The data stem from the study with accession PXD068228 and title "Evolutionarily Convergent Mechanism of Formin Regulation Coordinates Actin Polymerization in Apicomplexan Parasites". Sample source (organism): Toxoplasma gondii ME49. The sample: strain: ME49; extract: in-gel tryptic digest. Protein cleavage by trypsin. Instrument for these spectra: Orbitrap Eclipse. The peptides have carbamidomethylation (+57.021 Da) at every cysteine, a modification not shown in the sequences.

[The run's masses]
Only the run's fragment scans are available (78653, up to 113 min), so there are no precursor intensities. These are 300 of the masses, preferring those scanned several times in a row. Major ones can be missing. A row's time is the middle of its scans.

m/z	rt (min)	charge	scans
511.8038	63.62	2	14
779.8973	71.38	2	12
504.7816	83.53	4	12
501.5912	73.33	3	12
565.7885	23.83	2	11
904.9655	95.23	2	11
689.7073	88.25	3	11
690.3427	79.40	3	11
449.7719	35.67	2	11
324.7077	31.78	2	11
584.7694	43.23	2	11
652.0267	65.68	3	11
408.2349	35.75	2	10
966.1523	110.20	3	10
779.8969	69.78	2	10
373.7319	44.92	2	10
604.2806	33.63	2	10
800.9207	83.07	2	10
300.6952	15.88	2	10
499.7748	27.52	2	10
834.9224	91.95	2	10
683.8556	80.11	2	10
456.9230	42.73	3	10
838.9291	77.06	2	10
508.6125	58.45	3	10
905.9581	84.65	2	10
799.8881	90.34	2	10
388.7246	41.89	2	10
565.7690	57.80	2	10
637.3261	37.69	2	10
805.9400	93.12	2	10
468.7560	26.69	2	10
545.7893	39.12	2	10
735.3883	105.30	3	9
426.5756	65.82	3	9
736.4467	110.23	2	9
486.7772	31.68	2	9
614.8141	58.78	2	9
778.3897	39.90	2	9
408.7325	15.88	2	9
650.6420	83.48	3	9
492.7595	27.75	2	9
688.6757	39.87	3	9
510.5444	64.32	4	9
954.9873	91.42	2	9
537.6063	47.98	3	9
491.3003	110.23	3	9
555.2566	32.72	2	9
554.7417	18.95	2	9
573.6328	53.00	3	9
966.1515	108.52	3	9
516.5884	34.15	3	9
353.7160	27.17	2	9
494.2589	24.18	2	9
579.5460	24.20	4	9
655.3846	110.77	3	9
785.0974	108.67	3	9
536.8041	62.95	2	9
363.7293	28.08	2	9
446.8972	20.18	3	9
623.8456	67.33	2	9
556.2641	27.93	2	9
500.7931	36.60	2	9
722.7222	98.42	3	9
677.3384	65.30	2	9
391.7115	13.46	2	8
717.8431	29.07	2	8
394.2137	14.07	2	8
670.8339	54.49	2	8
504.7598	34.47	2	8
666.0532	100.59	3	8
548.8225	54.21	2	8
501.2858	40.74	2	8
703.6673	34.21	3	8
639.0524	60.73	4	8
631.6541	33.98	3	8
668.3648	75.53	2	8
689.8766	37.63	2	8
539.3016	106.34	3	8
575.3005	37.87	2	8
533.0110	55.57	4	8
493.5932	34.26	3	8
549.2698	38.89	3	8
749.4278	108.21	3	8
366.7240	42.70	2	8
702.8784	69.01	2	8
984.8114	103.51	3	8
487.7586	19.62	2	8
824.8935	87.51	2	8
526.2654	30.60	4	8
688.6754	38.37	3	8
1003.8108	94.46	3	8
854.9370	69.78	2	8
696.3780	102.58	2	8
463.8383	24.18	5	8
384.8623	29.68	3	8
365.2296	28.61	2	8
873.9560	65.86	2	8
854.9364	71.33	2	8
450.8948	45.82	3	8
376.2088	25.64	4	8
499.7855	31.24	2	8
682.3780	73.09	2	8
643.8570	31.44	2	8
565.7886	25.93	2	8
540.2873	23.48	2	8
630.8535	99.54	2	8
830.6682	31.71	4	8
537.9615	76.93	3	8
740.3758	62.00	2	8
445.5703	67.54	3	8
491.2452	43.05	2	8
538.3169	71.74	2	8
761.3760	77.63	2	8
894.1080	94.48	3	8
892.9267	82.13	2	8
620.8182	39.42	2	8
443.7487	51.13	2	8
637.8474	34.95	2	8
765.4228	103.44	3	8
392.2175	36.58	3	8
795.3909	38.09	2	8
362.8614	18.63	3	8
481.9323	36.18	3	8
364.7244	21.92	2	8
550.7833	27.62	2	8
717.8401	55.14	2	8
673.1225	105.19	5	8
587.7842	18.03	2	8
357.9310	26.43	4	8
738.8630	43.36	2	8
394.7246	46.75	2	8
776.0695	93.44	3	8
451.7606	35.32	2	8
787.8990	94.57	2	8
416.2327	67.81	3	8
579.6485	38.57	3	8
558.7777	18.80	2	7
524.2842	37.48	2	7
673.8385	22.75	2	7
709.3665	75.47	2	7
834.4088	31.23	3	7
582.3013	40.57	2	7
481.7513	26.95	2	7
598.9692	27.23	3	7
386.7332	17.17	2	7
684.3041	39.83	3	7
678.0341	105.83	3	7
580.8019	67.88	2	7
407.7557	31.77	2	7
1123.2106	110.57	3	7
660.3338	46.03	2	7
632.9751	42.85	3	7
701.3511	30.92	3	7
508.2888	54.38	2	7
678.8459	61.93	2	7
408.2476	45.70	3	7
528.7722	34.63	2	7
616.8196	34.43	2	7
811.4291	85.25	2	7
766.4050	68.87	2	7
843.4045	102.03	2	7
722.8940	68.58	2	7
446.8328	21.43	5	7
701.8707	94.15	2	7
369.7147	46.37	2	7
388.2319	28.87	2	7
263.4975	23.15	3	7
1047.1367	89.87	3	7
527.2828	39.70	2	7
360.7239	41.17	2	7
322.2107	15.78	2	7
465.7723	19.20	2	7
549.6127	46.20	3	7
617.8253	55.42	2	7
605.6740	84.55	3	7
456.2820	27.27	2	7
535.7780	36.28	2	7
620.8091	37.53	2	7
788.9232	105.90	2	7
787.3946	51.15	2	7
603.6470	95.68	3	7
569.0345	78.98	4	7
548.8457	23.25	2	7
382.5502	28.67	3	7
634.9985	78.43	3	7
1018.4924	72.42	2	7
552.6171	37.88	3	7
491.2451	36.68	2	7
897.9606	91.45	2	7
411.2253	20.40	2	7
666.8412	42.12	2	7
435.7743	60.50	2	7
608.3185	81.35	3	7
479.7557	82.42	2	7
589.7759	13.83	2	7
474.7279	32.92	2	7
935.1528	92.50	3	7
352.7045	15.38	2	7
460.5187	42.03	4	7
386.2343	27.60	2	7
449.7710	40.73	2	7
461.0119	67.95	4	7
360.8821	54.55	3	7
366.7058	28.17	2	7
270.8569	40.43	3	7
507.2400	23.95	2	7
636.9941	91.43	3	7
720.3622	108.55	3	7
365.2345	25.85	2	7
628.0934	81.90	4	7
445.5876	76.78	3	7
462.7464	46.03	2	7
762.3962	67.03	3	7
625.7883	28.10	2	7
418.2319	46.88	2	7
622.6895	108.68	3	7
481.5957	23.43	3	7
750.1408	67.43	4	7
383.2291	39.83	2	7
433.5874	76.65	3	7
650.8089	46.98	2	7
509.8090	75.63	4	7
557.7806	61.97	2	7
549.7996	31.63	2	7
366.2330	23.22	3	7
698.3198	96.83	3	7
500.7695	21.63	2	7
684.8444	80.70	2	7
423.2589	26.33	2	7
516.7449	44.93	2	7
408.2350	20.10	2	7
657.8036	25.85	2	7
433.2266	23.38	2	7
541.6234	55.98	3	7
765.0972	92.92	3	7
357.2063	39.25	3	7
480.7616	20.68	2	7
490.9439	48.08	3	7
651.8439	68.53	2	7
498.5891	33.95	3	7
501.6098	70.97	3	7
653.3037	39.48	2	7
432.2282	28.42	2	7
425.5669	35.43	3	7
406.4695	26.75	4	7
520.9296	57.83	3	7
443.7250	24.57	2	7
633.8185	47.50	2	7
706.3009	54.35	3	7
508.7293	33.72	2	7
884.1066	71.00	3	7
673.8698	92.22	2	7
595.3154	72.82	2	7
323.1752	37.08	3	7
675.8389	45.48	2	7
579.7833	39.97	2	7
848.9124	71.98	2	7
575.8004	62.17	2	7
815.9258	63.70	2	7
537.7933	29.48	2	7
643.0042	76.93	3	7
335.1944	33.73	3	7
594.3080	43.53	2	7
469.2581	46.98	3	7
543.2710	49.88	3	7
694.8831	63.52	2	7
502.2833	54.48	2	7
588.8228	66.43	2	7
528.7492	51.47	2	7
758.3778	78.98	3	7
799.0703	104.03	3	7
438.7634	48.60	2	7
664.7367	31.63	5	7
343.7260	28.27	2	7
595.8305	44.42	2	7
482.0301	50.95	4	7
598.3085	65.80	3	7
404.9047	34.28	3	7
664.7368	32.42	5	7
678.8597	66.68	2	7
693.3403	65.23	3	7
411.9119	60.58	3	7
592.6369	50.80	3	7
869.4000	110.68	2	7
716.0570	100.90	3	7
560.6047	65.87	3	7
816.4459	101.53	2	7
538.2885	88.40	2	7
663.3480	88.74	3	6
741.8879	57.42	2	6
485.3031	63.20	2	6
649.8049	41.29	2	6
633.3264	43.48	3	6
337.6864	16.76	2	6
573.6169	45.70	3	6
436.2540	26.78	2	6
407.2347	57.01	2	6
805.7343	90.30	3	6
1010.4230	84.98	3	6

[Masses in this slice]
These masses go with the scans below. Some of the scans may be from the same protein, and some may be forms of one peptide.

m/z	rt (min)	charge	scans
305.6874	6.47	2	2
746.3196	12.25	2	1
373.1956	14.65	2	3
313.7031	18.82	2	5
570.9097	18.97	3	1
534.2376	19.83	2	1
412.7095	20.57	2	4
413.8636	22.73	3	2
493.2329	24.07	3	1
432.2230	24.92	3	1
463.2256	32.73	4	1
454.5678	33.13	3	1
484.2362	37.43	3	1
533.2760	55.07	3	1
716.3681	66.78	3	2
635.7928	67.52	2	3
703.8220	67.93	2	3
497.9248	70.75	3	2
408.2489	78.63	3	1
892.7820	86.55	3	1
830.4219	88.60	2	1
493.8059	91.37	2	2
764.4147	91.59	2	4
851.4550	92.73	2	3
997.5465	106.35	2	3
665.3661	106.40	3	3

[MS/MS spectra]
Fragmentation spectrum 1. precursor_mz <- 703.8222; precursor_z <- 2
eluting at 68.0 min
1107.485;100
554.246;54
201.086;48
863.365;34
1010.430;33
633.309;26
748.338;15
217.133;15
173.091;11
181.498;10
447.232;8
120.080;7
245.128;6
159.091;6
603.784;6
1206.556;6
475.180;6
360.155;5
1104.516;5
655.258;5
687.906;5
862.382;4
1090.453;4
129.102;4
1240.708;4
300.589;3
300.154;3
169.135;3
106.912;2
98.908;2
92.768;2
Identified fragments: {"447.232": "y4", "633.309": "y5", "748.338": "y6", "863.365": "y7", "1010.430": "y8", "1107.485": "y9", "554.246": "y9(2+)", "1206.556": "y10", "603.784": "y10(2+)", "201.086": "b2", "300.154": "b3", "245.128": "y2-NH3", "1090.453": "y9-NH3", "173.091": "a2", "360.155": "PFD internal", "475.180": "PFDD internal", "120.080": "imm. F", "159.091": "imm. W"}
Assignment: AEVPFDDWGQSR [99%]
Protein: RNA recognition motif-containing protein (TGME49_304760, S8GDK9)

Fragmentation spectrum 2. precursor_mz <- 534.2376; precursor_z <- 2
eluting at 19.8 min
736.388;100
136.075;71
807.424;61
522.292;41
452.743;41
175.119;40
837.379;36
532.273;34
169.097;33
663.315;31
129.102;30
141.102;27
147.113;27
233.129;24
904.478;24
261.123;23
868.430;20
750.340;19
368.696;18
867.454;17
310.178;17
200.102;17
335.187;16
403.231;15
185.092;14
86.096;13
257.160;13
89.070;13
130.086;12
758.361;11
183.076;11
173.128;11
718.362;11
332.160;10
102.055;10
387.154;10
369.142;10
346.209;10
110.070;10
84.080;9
Identified fragments: {"175.119": "y1", "403.231": "y3", "532.273": "y4", "663.315": "y5", "332.160": "y5(2+)", "750.340": "y6", "837.379": "y7", "387.154": "b4-H2O", "102.055": "a1", "86.096": "imm. L/I"}
Assignment: ETSSMELDR [99%]
Protein: Elongation of fatty acids protein (TGME49_205350, A0A125YTU8)

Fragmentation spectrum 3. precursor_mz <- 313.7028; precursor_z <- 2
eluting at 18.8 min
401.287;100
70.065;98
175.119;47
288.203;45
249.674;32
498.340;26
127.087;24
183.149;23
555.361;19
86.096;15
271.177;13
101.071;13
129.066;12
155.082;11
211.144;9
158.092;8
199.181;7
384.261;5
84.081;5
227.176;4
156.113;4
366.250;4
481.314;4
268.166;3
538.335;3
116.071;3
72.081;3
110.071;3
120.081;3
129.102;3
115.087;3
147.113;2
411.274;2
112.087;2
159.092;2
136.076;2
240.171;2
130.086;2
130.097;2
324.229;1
Identified fragments: no ion series assigned
Assignment: unknown

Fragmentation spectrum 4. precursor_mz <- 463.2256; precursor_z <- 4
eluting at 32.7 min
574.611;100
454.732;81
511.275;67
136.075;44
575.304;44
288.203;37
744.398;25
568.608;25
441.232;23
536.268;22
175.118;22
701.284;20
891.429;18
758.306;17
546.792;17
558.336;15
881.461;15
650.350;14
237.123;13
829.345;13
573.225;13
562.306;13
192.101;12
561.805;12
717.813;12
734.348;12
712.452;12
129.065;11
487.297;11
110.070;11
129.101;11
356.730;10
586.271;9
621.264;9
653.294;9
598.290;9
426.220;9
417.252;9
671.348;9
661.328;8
Identified fragments: {"175.118": "y1", "288.203": "y2", "426.220": "y6(2+)", "454.732": "y7(2+)", "511.275": "y8(2+)", "546.792": "y9(2+)", "575.304": "y10(2+)", "661.328": "y12(2+)", "536.268": "y14(3+)", "574.611": "y15(3+)", "598.290": "y16(3+)", "129.065": "b2", "701.284": "b7", "758.306": "b8", "829.345": "b9", "671.348": "y5-NH3", "891.429": "y7-NH3", "136.075": "imm. Y"}
Assignment: GADREGDGALGYRDELR [99%]
Protein: RNA recognition motif-containing protein (TGME49_304760, S8GDK9)

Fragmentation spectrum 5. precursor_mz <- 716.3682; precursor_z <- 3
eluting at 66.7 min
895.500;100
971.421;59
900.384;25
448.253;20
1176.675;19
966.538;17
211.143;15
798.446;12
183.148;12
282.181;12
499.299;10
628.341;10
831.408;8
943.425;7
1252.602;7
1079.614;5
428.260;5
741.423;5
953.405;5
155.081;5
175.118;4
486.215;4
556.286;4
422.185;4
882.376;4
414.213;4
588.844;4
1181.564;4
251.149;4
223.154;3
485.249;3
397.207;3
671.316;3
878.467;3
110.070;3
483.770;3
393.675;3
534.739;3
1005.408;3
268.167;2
Identified fragments: {"175.118": "y1", "428.260": "y4", "499.299": "y5", "628.341": "y6", "741.423": "y7", "798.446": "y8", "895.500": "y9", "448.253": "y9(2+)", "966.538": "y10", "483.770": "y10(2+)", "1079.614": "y11", "1176.675": "y12", "588.844": "y12(2+)", "251.149": "b2", "414.213": "b3", "485.249": "b4", "556.286": "b5", "671.316": "b6", "393.675": "b7(2+)", "422.185": "b8(2+)", "900.384": "b9", "971.421": "b10", "486.215": "b10(2+)", "534.739": "b11(2+)", "1181.564": "b12", "1252.602": "b13", "878.467": "y9-NH3", "882.376": "b9-H2O", "953.405": "b10-H2O", "223.154": "a2", "943.425": "a10", "155.081": "PG internal", "183.148": "PL-CO internal", "211.143": "PL internal", "268.167": "PGL internal", "282.181": "APL internal", "397.207": "PGLE internal", "110.070": "imm. H"}
Assignment: HIYAADDGGAPLAPGLEAGPVR [99%]
Protein: RNA recognition motif-containing protein (TGME49_304760, S8GDK9)

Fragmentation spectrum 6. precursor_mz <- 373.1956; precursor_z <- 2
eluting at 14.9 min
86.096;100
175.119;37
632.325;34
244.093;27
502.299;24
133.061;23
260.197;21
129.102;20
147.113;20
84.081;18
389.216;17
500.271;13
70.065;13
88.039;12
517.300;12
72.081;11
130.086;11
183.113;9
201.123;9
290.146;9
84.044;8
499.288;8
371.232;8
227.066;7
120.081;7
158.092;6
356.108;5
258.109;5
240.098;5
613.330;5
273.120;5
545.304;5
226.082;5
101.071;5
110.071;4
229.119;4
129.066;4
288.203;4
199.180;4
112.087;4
Identified fragments: no ion series assigned
Assignment: no reliable match

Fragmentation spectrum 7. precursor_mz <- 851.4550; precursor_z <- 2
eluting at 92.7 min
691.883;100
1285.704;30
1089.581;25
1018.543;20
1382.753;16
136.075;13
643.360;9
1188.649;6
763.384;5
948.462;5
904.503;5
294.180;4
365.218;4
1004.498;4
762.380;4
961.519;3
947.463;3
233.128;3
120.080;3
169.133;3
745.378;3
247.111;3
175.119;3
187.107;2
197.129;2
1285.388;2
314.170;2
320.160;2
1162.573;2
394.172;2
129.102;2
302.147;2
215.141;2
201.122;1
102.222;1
Identified fragments: {"175.119": "y1", "904.503": "y7", "961.519": "y8", "1018.543": "y9", "1089.581": "y10", "1188.649": "y11", "1285.704": "y12", "643.360": "y12(2+)", "1382.753": "y13", "691.883": "y13(2+)", "320.160": "b3", "302.147": "b3-H2O", "129.102": "a2", "169.133": "PV-CO internal", "197.129": "PV internal", "294.180": "PPV internal", "365.218": "PPVA internal", "136.075": "imm. Y"}
Assignment: GVYPPVAGGPVYWALR [90%]
Protein: Membrane protein (TGME49_242840, A0A125YNN9)

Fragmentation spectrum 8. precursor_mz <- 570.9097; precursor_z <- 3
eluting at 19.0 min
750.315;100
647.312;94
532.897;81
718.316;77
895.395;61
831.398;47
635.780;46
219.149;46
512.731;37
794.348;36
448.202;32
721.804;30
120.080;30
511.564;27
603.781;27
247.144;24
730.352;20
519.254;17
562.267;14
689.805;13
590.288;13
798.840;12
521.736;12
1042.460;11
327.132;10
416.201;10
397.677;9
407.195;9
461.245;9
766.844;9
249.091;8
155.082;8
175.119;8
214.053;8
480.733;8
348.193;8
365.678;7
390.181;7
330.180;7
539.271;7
Identified fragments: {"175.119": "y1", "461.245": "y4", "635.780": "y10(2+)", "721.804": "y12(2+)", "750.315": "y13(2+)", "798.840": "y14(2+)", "532.897": "y14(3+)", "603.781": "y10-CH4SO(2+)", "689.805": "y12-CH4SO(2+)", "718.316": "y13-CH4SO(2+)", "766.844": "y14-CH4SO(2+)", "327.132": "PGGD internal", "120.080": "imm. F"}
Assignment: GGPGGDFRDDEM[+15.9949]SAQR [90%]
Protein: RNA recognition motif-containing protein (TGME49_304760, S8GDK9)

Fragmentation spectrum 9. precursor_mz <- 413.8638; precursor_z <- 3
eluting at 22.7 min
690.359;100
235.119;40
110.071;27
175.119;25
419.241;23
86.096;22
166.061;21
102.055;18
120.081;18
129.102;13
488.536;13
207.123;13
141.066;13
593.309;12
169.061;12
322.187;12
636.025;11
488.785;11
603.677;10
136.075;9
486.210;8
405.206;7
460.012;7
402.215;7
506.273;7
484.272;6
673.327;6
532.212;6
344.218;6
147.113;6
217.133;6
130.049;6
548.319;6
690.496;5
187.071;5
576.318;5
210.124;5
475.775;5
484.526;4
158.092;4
Identified fragments: {"175.119": "y1", "322.187": "y2", "419.241": "y3", "210.124": "y3(2+)", "506.273": "y4", "593.309": "y5", "690.359": "y6", "187.071": "b2", "158.092": "y1-NH3", "402.215": "y3-NH3", "673.327": "y6-NH3", "405.206": "y7-H2O(2+)", "169.061": "b2-H2O", "532.212": "b5-H2O", "102.055": "a1", "207.123": "PH-CO internal", "235.119": "PH internal", "110.071": "imm. H", "120.081": "imm. F"}
Assignment: EGEPHPSSPFR [99%]
Protein: RNA recognition motif-containing protein (TGME49_304760, S8GDK9)

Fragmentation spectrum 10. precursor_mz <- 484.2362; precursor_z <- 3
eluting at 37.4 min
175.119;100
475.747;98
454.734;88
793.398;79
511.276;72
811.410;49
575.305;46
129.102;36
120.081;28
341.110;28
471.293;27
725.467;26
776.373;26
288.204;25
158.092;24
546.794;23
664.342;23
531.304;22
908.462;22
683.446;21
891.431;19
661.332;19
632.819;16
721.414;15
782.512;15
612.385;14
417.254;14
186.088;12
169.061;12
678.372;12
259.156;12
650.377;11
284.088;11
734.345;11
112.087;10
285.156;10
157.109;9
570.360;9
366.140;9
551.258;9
Relative to scan 4, the neutral mass is about 399.19 Da lighter. Shared peaks include scan 4's y1, y2, y7(2+), y8(2+), y9(2+), y10(2+) and y12(2+).
Identified fragments: {"175.119": "y1", "288.204": "y2", "908.462": "y7", "454.734": "y7(2+)", "511.276": "y8(2+)", "546.794": "y9(2+)", "575.305": "y10(2+)", "632.819": "y11(2+)", "661.332": "y12(2+)", "157.109": "y1-H2O", "158.092": "y1-NH3", "891.431": "y7-NH3", "169.061": "b2-H2O", "284.088": "b3-H2O", "341.110": "b4-H2O", "112.087": "imm. R-NH3"}
Assignment: EGDGALGYRDELR [99%]
Protein: RNA recognition motif-containing protein (TGME49_304760, S8GDK9)
Probable second peptide in the scan: RFLNFDR (2+), giving b4 531.304, y4 551.258, y5 664.342, b5 678.372, b6 793.398, y6 811.410

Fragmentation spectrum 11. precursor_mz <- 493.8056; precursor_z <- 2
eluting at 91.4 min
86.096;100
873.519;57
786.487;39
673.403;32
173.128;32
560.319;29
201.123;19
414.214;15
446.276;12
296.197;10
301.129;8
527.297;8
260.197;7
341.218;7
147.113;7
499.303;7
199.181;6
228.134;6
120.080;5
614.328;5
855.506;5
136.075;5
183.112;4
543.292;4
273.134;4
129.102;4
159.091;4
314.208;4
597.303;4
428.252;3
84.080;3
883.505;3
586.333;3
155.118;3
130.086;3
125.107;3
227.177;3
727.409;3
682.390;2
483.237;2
Identified fragments: {"147.113": "y1", "260.197": "y2", "446.276": "y3", "560.319": "y4", "673.403": "y5", "786.487": "y6", "873.519": "y7", "201.123": "b2", "314.208": "b3", "727.409": "b6", "129.102": "y1-H2O", "130.086": "y1-NH3", "543.292": "y4-NH3", "855.506": "y7-H2O", "183.112": "b2-H2O", "296.197": "b3-H2O", "173.128": "a2", "199.181": "LI-CO internal", "227.177": "LI internal", "228.134": "IN internal", "273.134": "NW-CO internal", "301.129": "NW internal", "341.218": "LIN internal", "414.214": "INW internal", "428.252": "SLIN internal", "527.297": "LINW internal", "84.080": "imm. K-NH3", "86.096": "imm. L/I", "159.091": "imm. W"}
Assignment: LSLINWLK [99%]
Protein: Q-cell neuroblast polarization protein (TGME49_280400, A0A125YSP7)

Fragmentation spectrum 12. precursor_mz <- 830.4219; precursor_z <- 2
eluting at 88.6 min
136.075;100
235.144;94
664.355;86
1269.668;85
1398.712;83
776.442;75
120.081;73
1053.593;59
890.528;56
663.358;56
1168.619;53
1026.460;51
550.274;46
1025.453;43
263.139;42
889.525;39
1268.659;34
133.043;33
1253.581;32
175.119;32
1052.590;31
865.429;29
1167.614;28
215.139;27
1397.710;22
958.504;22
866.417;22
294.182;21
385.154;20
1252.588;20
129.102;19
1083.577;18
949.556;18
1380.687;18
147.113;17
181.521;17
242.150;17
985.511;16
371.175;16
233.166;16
Identified fragments: {"175.119": "y1", "550.274": "y4", "663.358": "y5", "776.442": "y6", "889.525": "y7", "1052.590": "y8", "1167.614": "y9", "1268.659": "y10", "1397.710": "y11", "263.139": "b2", "1380.687": "y11-NH3", "235.144": "a2", "120.081": "imm. F", "136.075": "imm. Y"}
Assignment: VYETDYLLINNFR [99%]
Protein: Q-cell neuroblast polarization protein (TGME49_280400, A0A125YSP7)

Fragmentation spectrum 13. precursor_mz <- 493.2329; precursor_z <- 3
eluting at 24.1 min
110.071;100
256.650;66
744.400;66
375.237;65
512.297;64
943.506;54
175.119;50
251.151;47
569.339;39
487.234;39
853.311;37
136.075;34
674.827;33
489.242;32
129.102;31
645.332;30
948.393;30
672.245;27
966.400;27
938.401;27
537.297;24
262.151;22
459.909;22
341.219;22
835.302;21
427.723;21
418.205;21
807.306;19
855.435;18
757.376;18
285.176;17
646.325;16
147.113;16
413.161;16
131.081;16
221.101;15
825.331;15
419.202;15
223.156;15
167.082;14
Identified fragments: {"175.119": "y1", "262.151": "y2", "375.237": "y3", "512.297": "y4", "256.650": "y4(2+)", "537.297": "y8(2+)", "674.827": "y10(2+)", "853.311": "b6", "966.400": "b7", "672.245": "b5-H2O", "835.302": "b6-H2O", "948.393": "b7-H2O", "938.401": "a7", "487.234": "p-H2O(3+)", "223.156": "IH-CO internal", "251.151": "IH internal", "110.071": "imm. H", "136.075": "imm. Y"}
Assignment: ECDREYIHLSR [99%]
Protein: RNA recognition motif-containing protein (TGME49_304760, S8GDK9)

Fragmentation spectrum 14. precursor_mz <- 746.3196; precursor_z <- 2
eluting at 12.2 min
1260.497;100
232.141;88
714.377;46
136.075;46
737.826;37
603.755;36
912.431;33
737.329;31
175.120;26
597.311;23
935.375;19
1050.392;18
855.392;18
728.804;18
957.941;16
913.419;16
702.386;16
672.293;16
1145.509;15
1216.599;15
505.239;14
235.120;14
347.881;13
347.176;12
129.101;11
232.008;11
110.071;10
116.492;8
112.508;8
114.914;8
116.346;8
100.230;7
Identified fragments: {"175.120": "y1", "232.141": "y2", "505.239": "y5", "935.375": "y9", "1050.392": "y10", "603.755": "y11(2+)", "672.293": "b6", "1260.497": "b12"}
Assignment: GLDRDDEGESADGR [99%]
Protein: RNA recognition motif-containing protein (TGME49_304760, S8GDK9)

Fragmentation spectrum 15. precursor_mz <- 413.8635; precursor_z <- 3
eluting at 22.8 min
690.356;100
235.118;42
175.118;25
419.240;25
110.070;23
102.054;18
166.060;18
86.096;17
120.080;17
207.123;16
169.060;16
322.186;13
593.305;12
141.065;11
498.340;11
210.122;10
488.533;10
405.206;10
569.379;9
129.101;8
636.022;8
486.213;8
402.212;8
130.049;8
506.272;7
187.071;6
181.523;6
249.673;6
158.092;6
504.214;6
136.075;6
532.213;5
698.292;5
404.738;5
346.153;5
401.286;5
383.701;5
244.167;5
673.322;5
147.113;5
Same precursor as scan 9 and at about the same time. The peaks in common include that scan's b2, y1, y2, y3, y3(2+), y4, y5 and y6.
Identified fragments: {"175.118": "y1", "322.186": "y2", "419.240": "y3", "210.122": "y3(2+)", "506.272": "y4", "593.305": "y5", "690.356": "y6", "187.071": "b2", "158.092": "y1-NH3", "402.212": "y3-NH3", "673.322": "y6-NH3", "405.206": "y7-H2O(2+)", "169.060": "b2-H2O", "532.213": "b5-H2O", "102.054": "a1", "207.123": "PH-CO internal", "235.118": "PH internal", "110.070": "imm. H", "120.080": "imm. F"}
Assignment: EGEPHPSSPFR [99%]
Protein: RNA recognition motif-containing protein (TGME49_304760, S8GDK9)

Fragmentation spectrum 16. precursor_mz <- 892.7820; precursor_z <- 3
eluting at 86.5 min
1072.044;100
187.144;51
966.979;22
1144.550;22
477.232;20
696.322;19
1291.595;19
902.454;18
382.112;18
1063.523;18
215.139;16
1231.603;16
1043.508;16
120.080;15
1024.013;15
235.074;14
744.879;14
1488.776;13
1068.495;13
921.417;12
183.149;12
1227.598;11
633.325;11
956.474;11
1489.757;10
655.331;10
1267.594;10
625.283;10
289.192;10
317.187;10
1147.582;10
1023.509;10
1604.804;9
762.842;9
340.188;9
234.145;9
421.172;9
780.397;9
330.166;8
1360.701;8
Identified fragments: {"234.145": "y2", "477.232": "y5", "633.325": "y7", "780.397": "y8", "1147.582": "y12", "1360.701": "y14", "1488.776": "y15", "744.879": "y15(2+)", "902.454": "y18(2+)", "966.979": "y19(2+)", "1023.509": "y20(2+)", "1072.044": "y21(2+)", "1231.603": "y24(2+)", "215.139": "b2", "330.166": "b3", "1063.523": "y21-NH3(2+)", "956.474": "b9-H2O", "187.144": "a2", "340.188": "PLE internal", "655.331": "PLETVD internal", "120.080": "imm. F", "1024.013": "y20(2+) 13C"}
Assignment: TLDGFPLETVDQGRPNGVFGVGGESK [99%]
Protein: RNA recognition motif-containing protein (TGME49_304760, S8GDK9)

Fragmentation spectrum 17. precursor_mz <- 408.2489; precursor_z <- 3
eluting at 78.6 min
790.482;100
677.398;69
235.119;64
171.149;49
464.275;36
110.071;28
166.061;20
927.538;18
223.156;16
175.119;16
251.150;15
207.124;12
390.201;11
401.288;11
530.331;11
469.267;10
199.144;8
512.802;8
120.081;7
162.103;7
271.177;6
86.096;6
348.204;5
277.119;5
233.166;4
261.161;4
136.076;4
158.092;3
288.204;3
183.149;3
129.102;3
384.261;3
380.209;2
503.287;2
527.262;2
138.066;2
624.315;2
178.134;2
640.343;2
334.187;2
Identified fragments: {"175.119": "y1", "288.204": "y2", "401.288": "y3", "530.331": "y4", "677.398": "y5", "790.482": "y6", "927.538": "y7", "464.275": "y7(2+)", "512.802": "y8(2+)", "199.144": "b2", "158.092": "y1-NH3", "271.177": "y2-NH3", "384.261": "y3-NH3", "171.149": "a2", "207.124": "PH-CO internal", "223.156": "HL-CO internal", "233.166": "LF-CO internal", "235.119": "PH internal", "251.150": "HL internal", "261.161": "LF internal", "277.119": "FE internal", "334.187": "VPH internal", "348.204": "PHL internal", "390.201": "LFE internal", "503.287": "LFEI internal", "527.262": "HLFE internal", "624.315": "PHLFE internal", "86.096": "imm. L/I", "110.071": "imm. H", "120.081": "imm. F"}
Assignment: VVPHLFEILR [99%]
Protein: Elongation of fatty acids protein (TGME49_205350, A0A125YTU8)

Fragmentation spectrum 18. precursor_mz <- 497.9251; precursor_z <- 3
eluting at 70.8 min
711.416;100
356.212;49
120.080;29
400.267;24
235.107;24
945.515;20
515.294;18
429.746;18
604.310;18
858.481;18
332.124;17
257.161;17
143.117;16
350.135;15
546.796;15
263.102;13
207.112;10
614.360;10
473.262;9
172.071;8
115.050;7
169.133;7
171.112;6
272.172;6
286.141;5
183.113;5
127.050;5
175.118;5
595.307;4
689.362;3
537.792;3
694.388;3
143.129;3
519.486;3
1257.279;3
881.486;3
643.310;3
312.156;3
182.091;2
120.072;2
Identified fragments: {"175.118": "y1", "272.172": "y2", "400.267": "y3", "515.294": "y4", "614.360": "y5", "711.416": "y6", "356.212": "y6(2+)", "858.481": "y7", "429.746": "y7(2+)", "945.515": "y8", "473.262": "y8(2+)", "546.796": "y9(2+)", "604.310": "y10(2+)", "689.362": "y12(2+)", "115.050": "b2", "172.071": "b3", "694.388": "y6-NH3", "537.792": "y9-H2O(2+)", "595.307": "y10-H2O(2+)", "143.117": "GL-CO internal", "171.112": "GL internal", "207.112": "FS-CO internal", "235.107": "FS internal", "263.102": "DF internal", "286.141": "GLD internal", "312.156": "PVD internal", "332.124": "DFS-H2O internal", "350.135": "DFS internal", "120.080": "imm. F"}
Assignment: GGGLDFSFPVDKPR [99%]
Protein: RNA recognition motif-containing protein (TGME49_304760, S8GDK9)

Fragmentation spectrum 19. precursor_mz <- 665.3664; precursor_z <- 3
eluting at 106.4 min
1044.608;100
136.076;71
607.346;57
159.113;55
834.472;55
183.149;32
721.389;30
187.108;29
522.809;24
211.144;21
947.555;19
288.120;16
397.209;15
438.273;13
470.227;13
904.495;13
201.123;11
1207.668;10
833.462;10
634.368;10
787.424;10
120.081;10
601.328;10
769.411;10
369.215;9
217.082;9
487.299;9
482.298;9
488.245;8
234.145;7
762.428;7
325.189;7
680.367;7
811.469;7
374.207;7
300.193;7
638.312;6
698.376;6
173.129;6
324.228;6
Identified fragments: {"234.145": "y2", "397.209": "y3", "607.346": "y5", "721.389": "y6", "834.472": "y7", "947.555": "y8", "1044.608": "y9", "522.809": "y9(2+)", "1207.668": "y10", "904.495": "y16(2+)", "187.108": "b2", "300.193": "b3", "787.424": "b8", "369.215": "b4-H2O", "482.298": "b5-H2O", "698.376": "b7-H2O", "769.411": "b8-H2O", "159.113": "a2", "173.129": "LS-CO internal", "183.149": "PI-CO internal", "201.123": "LS internal", "211.144": "PI internal", "217.082": "SE internal", "288.120": "SEA internal", "324.228": "PIL internal", "325.189": "LNP internal", "374.207": "YPI internal", "438.273": "PILN internal", "136.076": "imm. Y"}
Assignment: SVLSLSEAYPILNPLYSK [99%]
Protein: Elongation of fatty acids protein (TGME49_205350, A0A125YTU8)
Probable second peptide in the scan: SATALGDGAFSLAAQFAVAAR (3+), giving y5 487.299, y6 634.368, y7 762.428, y8 833.462

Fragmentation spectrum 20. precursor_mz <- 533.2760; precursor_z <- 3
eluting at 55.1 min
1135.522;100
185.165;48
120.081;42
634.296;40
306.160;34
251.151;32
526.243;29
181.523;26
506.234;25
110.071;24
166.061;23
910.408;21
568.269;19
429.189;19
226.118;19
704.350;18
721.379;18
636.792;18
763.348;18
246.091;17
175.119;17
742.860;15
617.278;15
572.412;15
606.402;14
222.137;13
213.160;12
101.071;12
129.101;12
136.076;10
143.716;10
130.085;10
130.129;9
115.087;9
Identified fragments: {"175.119": "y1", "306.160": "y2", "506.234": "y4", "634.296": "y5", "763.348": "y6", "910.408": "y7", "1135.522": "y9", "568.269": "y9(2+)", "636.792": "y10(2+)", "742.860": "y12(2+)", "213.160": "b2", "617.278": "y5-NH3", "185.165": "a2", "226.118": "PQ internal", "251.151": "IH internal", "101.071": "imm. Q", "110.071": "imm. H", "120.081": "imm. F"}
Assignment: LVIHPQFEQAEMR [99%]
Protein: Q-cell neuroblast polarization protein (TGME49_280400, A0A125YSP7)

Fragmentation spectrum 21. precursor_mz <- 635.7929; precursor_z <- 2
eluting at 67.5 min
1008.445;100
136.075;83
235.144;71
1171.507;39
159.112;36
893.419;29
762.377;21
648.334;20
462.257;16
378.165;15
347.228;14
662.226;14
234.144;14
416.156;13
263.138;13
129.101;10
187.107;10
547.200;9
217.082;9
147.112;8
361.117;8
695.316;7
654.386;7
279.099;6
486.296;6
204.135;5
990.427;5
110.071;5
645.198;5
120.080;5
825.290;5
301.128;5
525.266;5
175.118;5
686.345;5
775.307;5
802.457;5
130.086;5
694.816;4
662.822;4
Identified fragments: {"147.112": "y1", "234.144": "y2", "347.228": "y3", "462.257": "y4", "648.334": "y5", "762.377": "y6", "893.419": "y7", "1008.445": "y8", "1171.507": "y9", "263.138": "b2", "378.165": "b3", "129.101": "y1-H2O", "130.086": "y1-NH3", "990.427": "y8-H2O", "235.144": "a2", "279.099": "YD internal", "301.128": "NW internal", "361.117": "DMN internal", "416.156": "NWD internal", "547.200": "DMNW internal", "136.075": "imm. Y"}
Assignment: VYDMNWDISK [99%]
Protein: Membrane protein (TGME49_242840, A0A125YNN9)

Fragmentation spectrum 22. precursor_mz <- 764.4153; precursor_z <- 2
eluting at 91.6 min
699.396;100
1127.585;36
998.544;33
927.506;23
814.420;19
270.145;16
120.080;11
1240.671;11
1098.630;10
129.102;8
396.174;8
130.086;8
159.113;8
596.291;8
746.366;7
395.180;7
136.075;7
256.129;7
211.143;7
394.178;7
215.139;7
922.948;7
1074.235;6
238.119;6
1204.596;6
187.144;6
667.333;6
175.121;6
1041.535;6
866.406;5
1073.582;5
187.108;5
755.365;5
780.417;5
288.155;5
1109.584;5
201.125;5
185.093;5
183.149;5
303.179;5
Identified fragments: {"175.121": "y1", "303.179": "y2", "699.396": "y5", "814.420": "y6", "927.506": "y7", "998.544": "y8", "1127.585": "y9", "1240.671": "y10", "187.108": "b2", "288.155": "b3", "1109.584": "y9-H2O", "270.145": "b3-H2O", "159.113": "a2", "187.144": "TL-CO internal", "215.139": "TL internal"}
Assignment: VSTLEALDPWIQR [99%]
Protein: Q-cell neuroblast polarization protein (TGME49_280400, A0A125YSP7)

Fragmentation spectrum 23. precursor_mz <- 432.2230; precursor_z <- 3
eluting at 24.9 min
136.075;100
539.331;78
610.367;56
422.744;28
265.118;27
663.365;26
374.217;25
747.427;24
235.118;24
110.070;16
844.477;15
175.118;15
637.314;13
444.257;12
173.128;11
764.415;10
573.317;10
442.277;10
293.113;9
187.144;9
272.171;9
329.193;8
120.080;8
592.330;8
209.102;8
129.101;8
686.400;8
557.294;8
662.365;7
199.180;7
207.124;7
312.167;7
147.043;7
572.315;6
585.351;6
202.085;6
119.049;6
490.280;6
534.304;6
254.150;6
Identified fragments: {"175.118": "y1", "272.171": "y2", "329.193": "y3", "442.277": "y4", "539.331": "y5", "610.367": "y6", "747.427": "y7", "374.217": "y7(2+)", "844.477": "y8", "422.744": "y8(2+)", "293.113": "b2", "312.167": "y3-NH3", "557.294": "y11-H2O(2+)", "265.118": "a2", "207.124": "PH-CO internal", "209.102": "HA internal", "235.118": "PH internal", "573.317": "PHAPLG internal", "110.070": "imm. H", "136.075": "imm. Y"}
Assignment: YEASPHAPLGPR [99%]
Protein: RNA recognition motif-containing protein (TGME49_304760, S8GDK9)

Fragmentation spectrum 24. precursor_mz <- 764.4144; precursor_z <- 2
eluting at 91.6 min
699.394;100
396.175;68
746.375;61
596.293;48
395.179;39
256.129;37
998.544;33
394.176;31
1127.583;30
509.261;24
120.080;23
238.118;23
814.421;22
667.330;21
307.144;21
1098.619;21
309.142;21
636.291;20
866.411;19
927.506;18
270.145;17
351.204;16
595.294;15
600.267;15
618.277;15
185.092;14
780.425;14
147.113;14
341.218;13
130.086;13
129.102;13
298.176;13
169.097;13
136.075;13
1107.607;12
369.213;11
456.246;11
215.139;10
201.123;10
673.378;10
Same precursor as scan 22 and at about the same time. The peaks in common include that scan's y5, y6, y7, y8 and y9.
Identified fragments: {"699.394": "y5", "814.421": "y6", "927.506": "y7", "998.544": "y8", "1127.583": "y9", "169.097": "b2-H2O", "270.145": "b3-H2O"}
Assignment: VSTLEALDPWIQR [90%]
Protein: Q-cell neuroblast polarization protein (TGME49_280400, A0A125YSP7)

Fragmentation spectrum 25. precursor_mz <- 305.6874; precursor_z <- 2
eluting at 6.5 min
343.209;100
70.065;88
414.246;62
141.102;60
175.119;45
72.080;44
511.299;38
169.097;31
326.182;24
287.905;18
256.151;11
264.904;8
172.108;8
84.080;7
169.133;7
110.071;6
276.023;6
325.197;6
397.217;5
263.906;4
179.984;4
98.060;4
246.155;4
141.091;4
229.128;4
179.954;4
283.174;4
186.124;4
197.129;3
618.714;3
Identified fragments: no ion series assigned
Assignment: unassigned

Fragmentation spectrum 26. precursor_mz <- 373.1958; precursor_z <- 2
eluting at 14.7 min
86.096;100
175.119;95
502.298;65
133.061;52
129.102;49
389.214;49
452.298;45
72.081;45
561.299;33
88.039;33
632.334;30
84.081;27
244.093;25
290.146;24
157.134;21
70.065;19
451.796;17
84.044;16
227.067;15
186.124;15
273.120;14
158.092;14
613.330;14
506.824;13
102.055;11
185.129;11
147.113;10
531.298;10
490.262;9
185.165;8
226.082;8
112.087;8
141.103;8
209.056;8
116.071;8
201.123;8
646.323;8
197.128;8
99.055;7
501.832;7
Identified fragments: no ion series assigned
Assignment: no reliable match

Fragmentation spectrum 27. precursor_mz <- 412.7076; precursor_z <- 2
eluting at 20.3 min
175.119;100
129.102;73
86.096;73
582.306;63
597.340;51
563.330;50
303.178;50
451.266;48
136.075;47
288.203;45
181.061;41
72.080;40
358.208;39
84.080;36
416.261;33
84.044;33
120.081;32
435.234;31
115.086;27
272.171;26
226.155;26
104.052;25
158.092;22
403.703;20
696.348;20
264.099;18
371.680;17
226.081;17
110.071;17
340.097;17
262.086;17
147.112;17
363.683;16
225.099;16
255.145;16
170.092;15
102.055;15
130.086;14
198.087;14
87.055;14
Identified fragments: {"175.119": "y1", "303.178": "y3", "416.261": "y4", "563.330": "y5", "262.086": "b2", "158.092": "y1-NH3", "198.087": "b2-CH4SO", "87.055": "a1", "403.703": "p-H2O(2+)", "86.096": "imm. L/I", "104.052": "imm. M", "120.081": "imm. F"}
Assignment: NM[+15.9949]FIGAR [99%]
Protein: Membrane protein (TGME49_242840, A0A125YNN9)

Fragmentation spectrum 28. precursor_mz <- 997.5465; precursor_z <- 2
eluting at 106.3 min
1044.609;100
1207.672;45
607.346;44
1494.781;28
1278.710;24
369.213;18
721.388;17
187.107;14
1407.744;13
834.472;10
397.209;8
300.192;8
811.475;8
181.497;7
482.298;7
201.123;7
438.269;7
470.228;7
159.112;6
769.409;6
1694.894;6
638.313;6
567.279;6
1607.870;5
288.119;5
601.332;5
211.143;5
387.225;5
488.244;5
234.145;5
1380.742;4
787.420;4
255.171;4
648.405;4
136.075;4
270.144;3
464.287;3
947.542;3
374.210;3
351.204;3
The same neutral mass as scan 19, at another charge and at about the same time. Shared peaks include that scan's b8, y2, y3, y5, y6, y7, y9 and y10.
Identified fragments: {"234.145": "y2", "397.209": "y3", "607.346": "y5", "721.388": "y6", "834.472": "y7", "1044.609": "y9", "1207.672": "y10", "1278.710": "y11", "1407.744": "y12", "1494.781": "y13", "1607.870": "y14", "1694.894": "y15", "187.107": "b2", "300.192": "b3", "387.225": "b4", "787.420": "b8", "369.213": "b4-H2O", "482.298": "b5-H2O", "769.409": "b8-H2O", "159.112": "a2", "201.123": "LS internal", "211.143": "PI internal", "288.119": "SEA internal", "374.210": "YPI internal", "438.269": "PILN internal", "648.405": "PILNPL internal", "136.075": "imm. Y"}
Assignment: SVLSLSEAYPILNPLYSK [99%]
Protein: Elongation of fatty acids protein (TGME49_205350, A0A125YTU8)

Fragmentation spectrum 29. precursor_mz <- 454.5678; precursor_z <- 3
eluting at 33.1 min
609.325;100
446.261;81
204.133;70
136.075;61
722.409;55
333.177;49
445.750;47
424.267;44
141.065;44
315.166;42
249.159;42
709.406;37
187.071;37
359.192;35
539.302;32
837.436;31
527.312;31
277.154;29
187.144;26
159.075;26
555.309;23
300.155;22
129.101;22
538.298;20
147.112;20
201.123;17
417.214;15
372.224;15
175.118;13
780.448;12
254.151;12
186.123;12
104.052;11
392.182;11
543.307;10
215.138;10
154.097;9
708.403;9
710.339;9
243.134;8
Identified fragments: {"147.112": "y1", "359.192": "y3", "710.339": "y6", "424.267": "b4", "555.309": "b5", "129.101": "y1-H2O", "175.118": "b3-H2O(2+)", "527.312": "a5", "104.052": "imm. M", "136.075": "imm. Y"}
Assignment: RPLGMPSTYPDK [90%]
Protein: Elongation of fatty acids protein (TGME49_205350, A0A125YTU8)

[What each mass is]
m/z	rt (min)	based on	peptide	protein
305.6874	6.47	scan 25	not assigned	-
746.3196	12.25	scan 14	GLDRDDEGESADGR	RNA recognition motif-containing protein (S8GDK9)
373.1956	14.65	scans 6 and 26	not assigned	-
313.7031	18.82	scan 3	not assigned	-
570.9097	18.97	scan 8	GGPGGDFRDDEM[+15.9949]SAQR	RNA recognition motif-containing protein (S8GDK9)
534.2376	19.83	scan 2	ETSSMELDR	Elongation of fatty acids protein (A0A125YTU8)
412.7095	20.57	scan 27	NM[+15.9949]FIGAR	Membrane protein (A0A125YNN9)
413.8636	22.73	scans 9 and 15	EGEPHPSSPFR	RNA recognition motif-containing protein (S8GDK9)
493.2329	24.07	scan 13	ECDREYIHLSR	RNA recognition motif-containing protein (S8GDK9)
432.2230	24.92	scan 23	YEASPHAPLGPR	RNA recognition motif-containing protein (S8GDK9)
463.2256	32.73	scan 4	GADREGDGALGYRDELR	RNA recognition motif-containing protein (S8GDK9)
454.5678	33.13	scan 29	RPLGMPSTYPDK	Elongation of fatty acids protein (A0A125YTU8)
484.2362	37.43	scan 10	EGDGALGYRDELR	RNA recognition motif-containing protein (S8GDK9)
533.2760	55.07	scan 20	LVIHPQFEQAEMR	Q-cell neuroblast polarization protein (A0A125YSP7)
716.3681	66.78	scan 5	HIYAADDGGAPLAPGLEAGPVR	RNA recognition motif-containing protein (S8GDK9)
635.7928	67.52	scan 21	VYDMNWDISK	Membrane protein (A0A125YNN9)
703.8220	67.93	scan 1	AEVPFDDWGQSR	RNA recognition motif-containing protein (S8GDK9)
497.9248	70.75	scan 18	GGGLDFSFPVDKPR	RNA recognition motif-containing protein (S8GDK9)
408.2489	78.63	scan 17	VVPHLFEILR	Elongation of fatty acids protein (A0A125YTU8)
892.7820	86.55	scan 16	TLDGFPLETVDQGRPNGVFGVGGESK	RNA recognition motif-containing protein (S8GDK9)
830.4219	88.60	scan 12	VYETDYLLINNFR	Q-cell neuroblast polarization protein (A0A125YSP7)
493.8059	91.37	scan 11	LSLINWLK	Q-cell neuroblast polarization protein (A0A125YSP7)
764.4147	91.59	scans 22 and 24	VSTLEALDPWIQR	Q-cell neuroblast polarization protein (A0A125YSP7)
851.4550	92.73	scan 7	GVYPPVAGGPVYWALR	Membrane protein (A0A125YNN9)
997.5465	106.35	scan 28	SVLSLSEAYPILNPLYSK	Elongation of fatty acids protein (A0A125YTU8)
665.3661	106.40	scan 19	SVLSLSEAYPILNPLYSK	Elongation of fatty acids protein (A0A125YTU8)

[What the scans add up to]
- Scans 1, 4, 5, 8, 9, 10, 13, 14, 15, 16, 18 and 23: 11 peptides of RNA recognition motif-containing protein (TGME49_304760, S8GDK9). These scans cover residues 782-807, 821-831, 848-863, 932-943, 950-961, 968-1003, 1252-1265, 1283-1293 and 1317-1333 of its 1335 residues.
- Scans 2, 17, 19, 28 and 29: 4 peptides of Elongation of fatty acids protein (TGME49_205350, A0A125YTU8). These scans cover residues 5-43 and 112-121 of its 318 residues.
- Scans 7, 21 and 27: 3 peptides of Membrane protein (TGME49_242840, A0A125YNN9). These scans cover residues 2-24 and 33-42 of its 119 residues.
- Scans 11, 12, 20, 22 and 24: 4 peptides of Q-cell neuroblast polarization protein (TGME49_280400, A0A125YSP7). These scans cover residues 726-733, 760-772, 797-809 and 921-933 of its 1157 residues.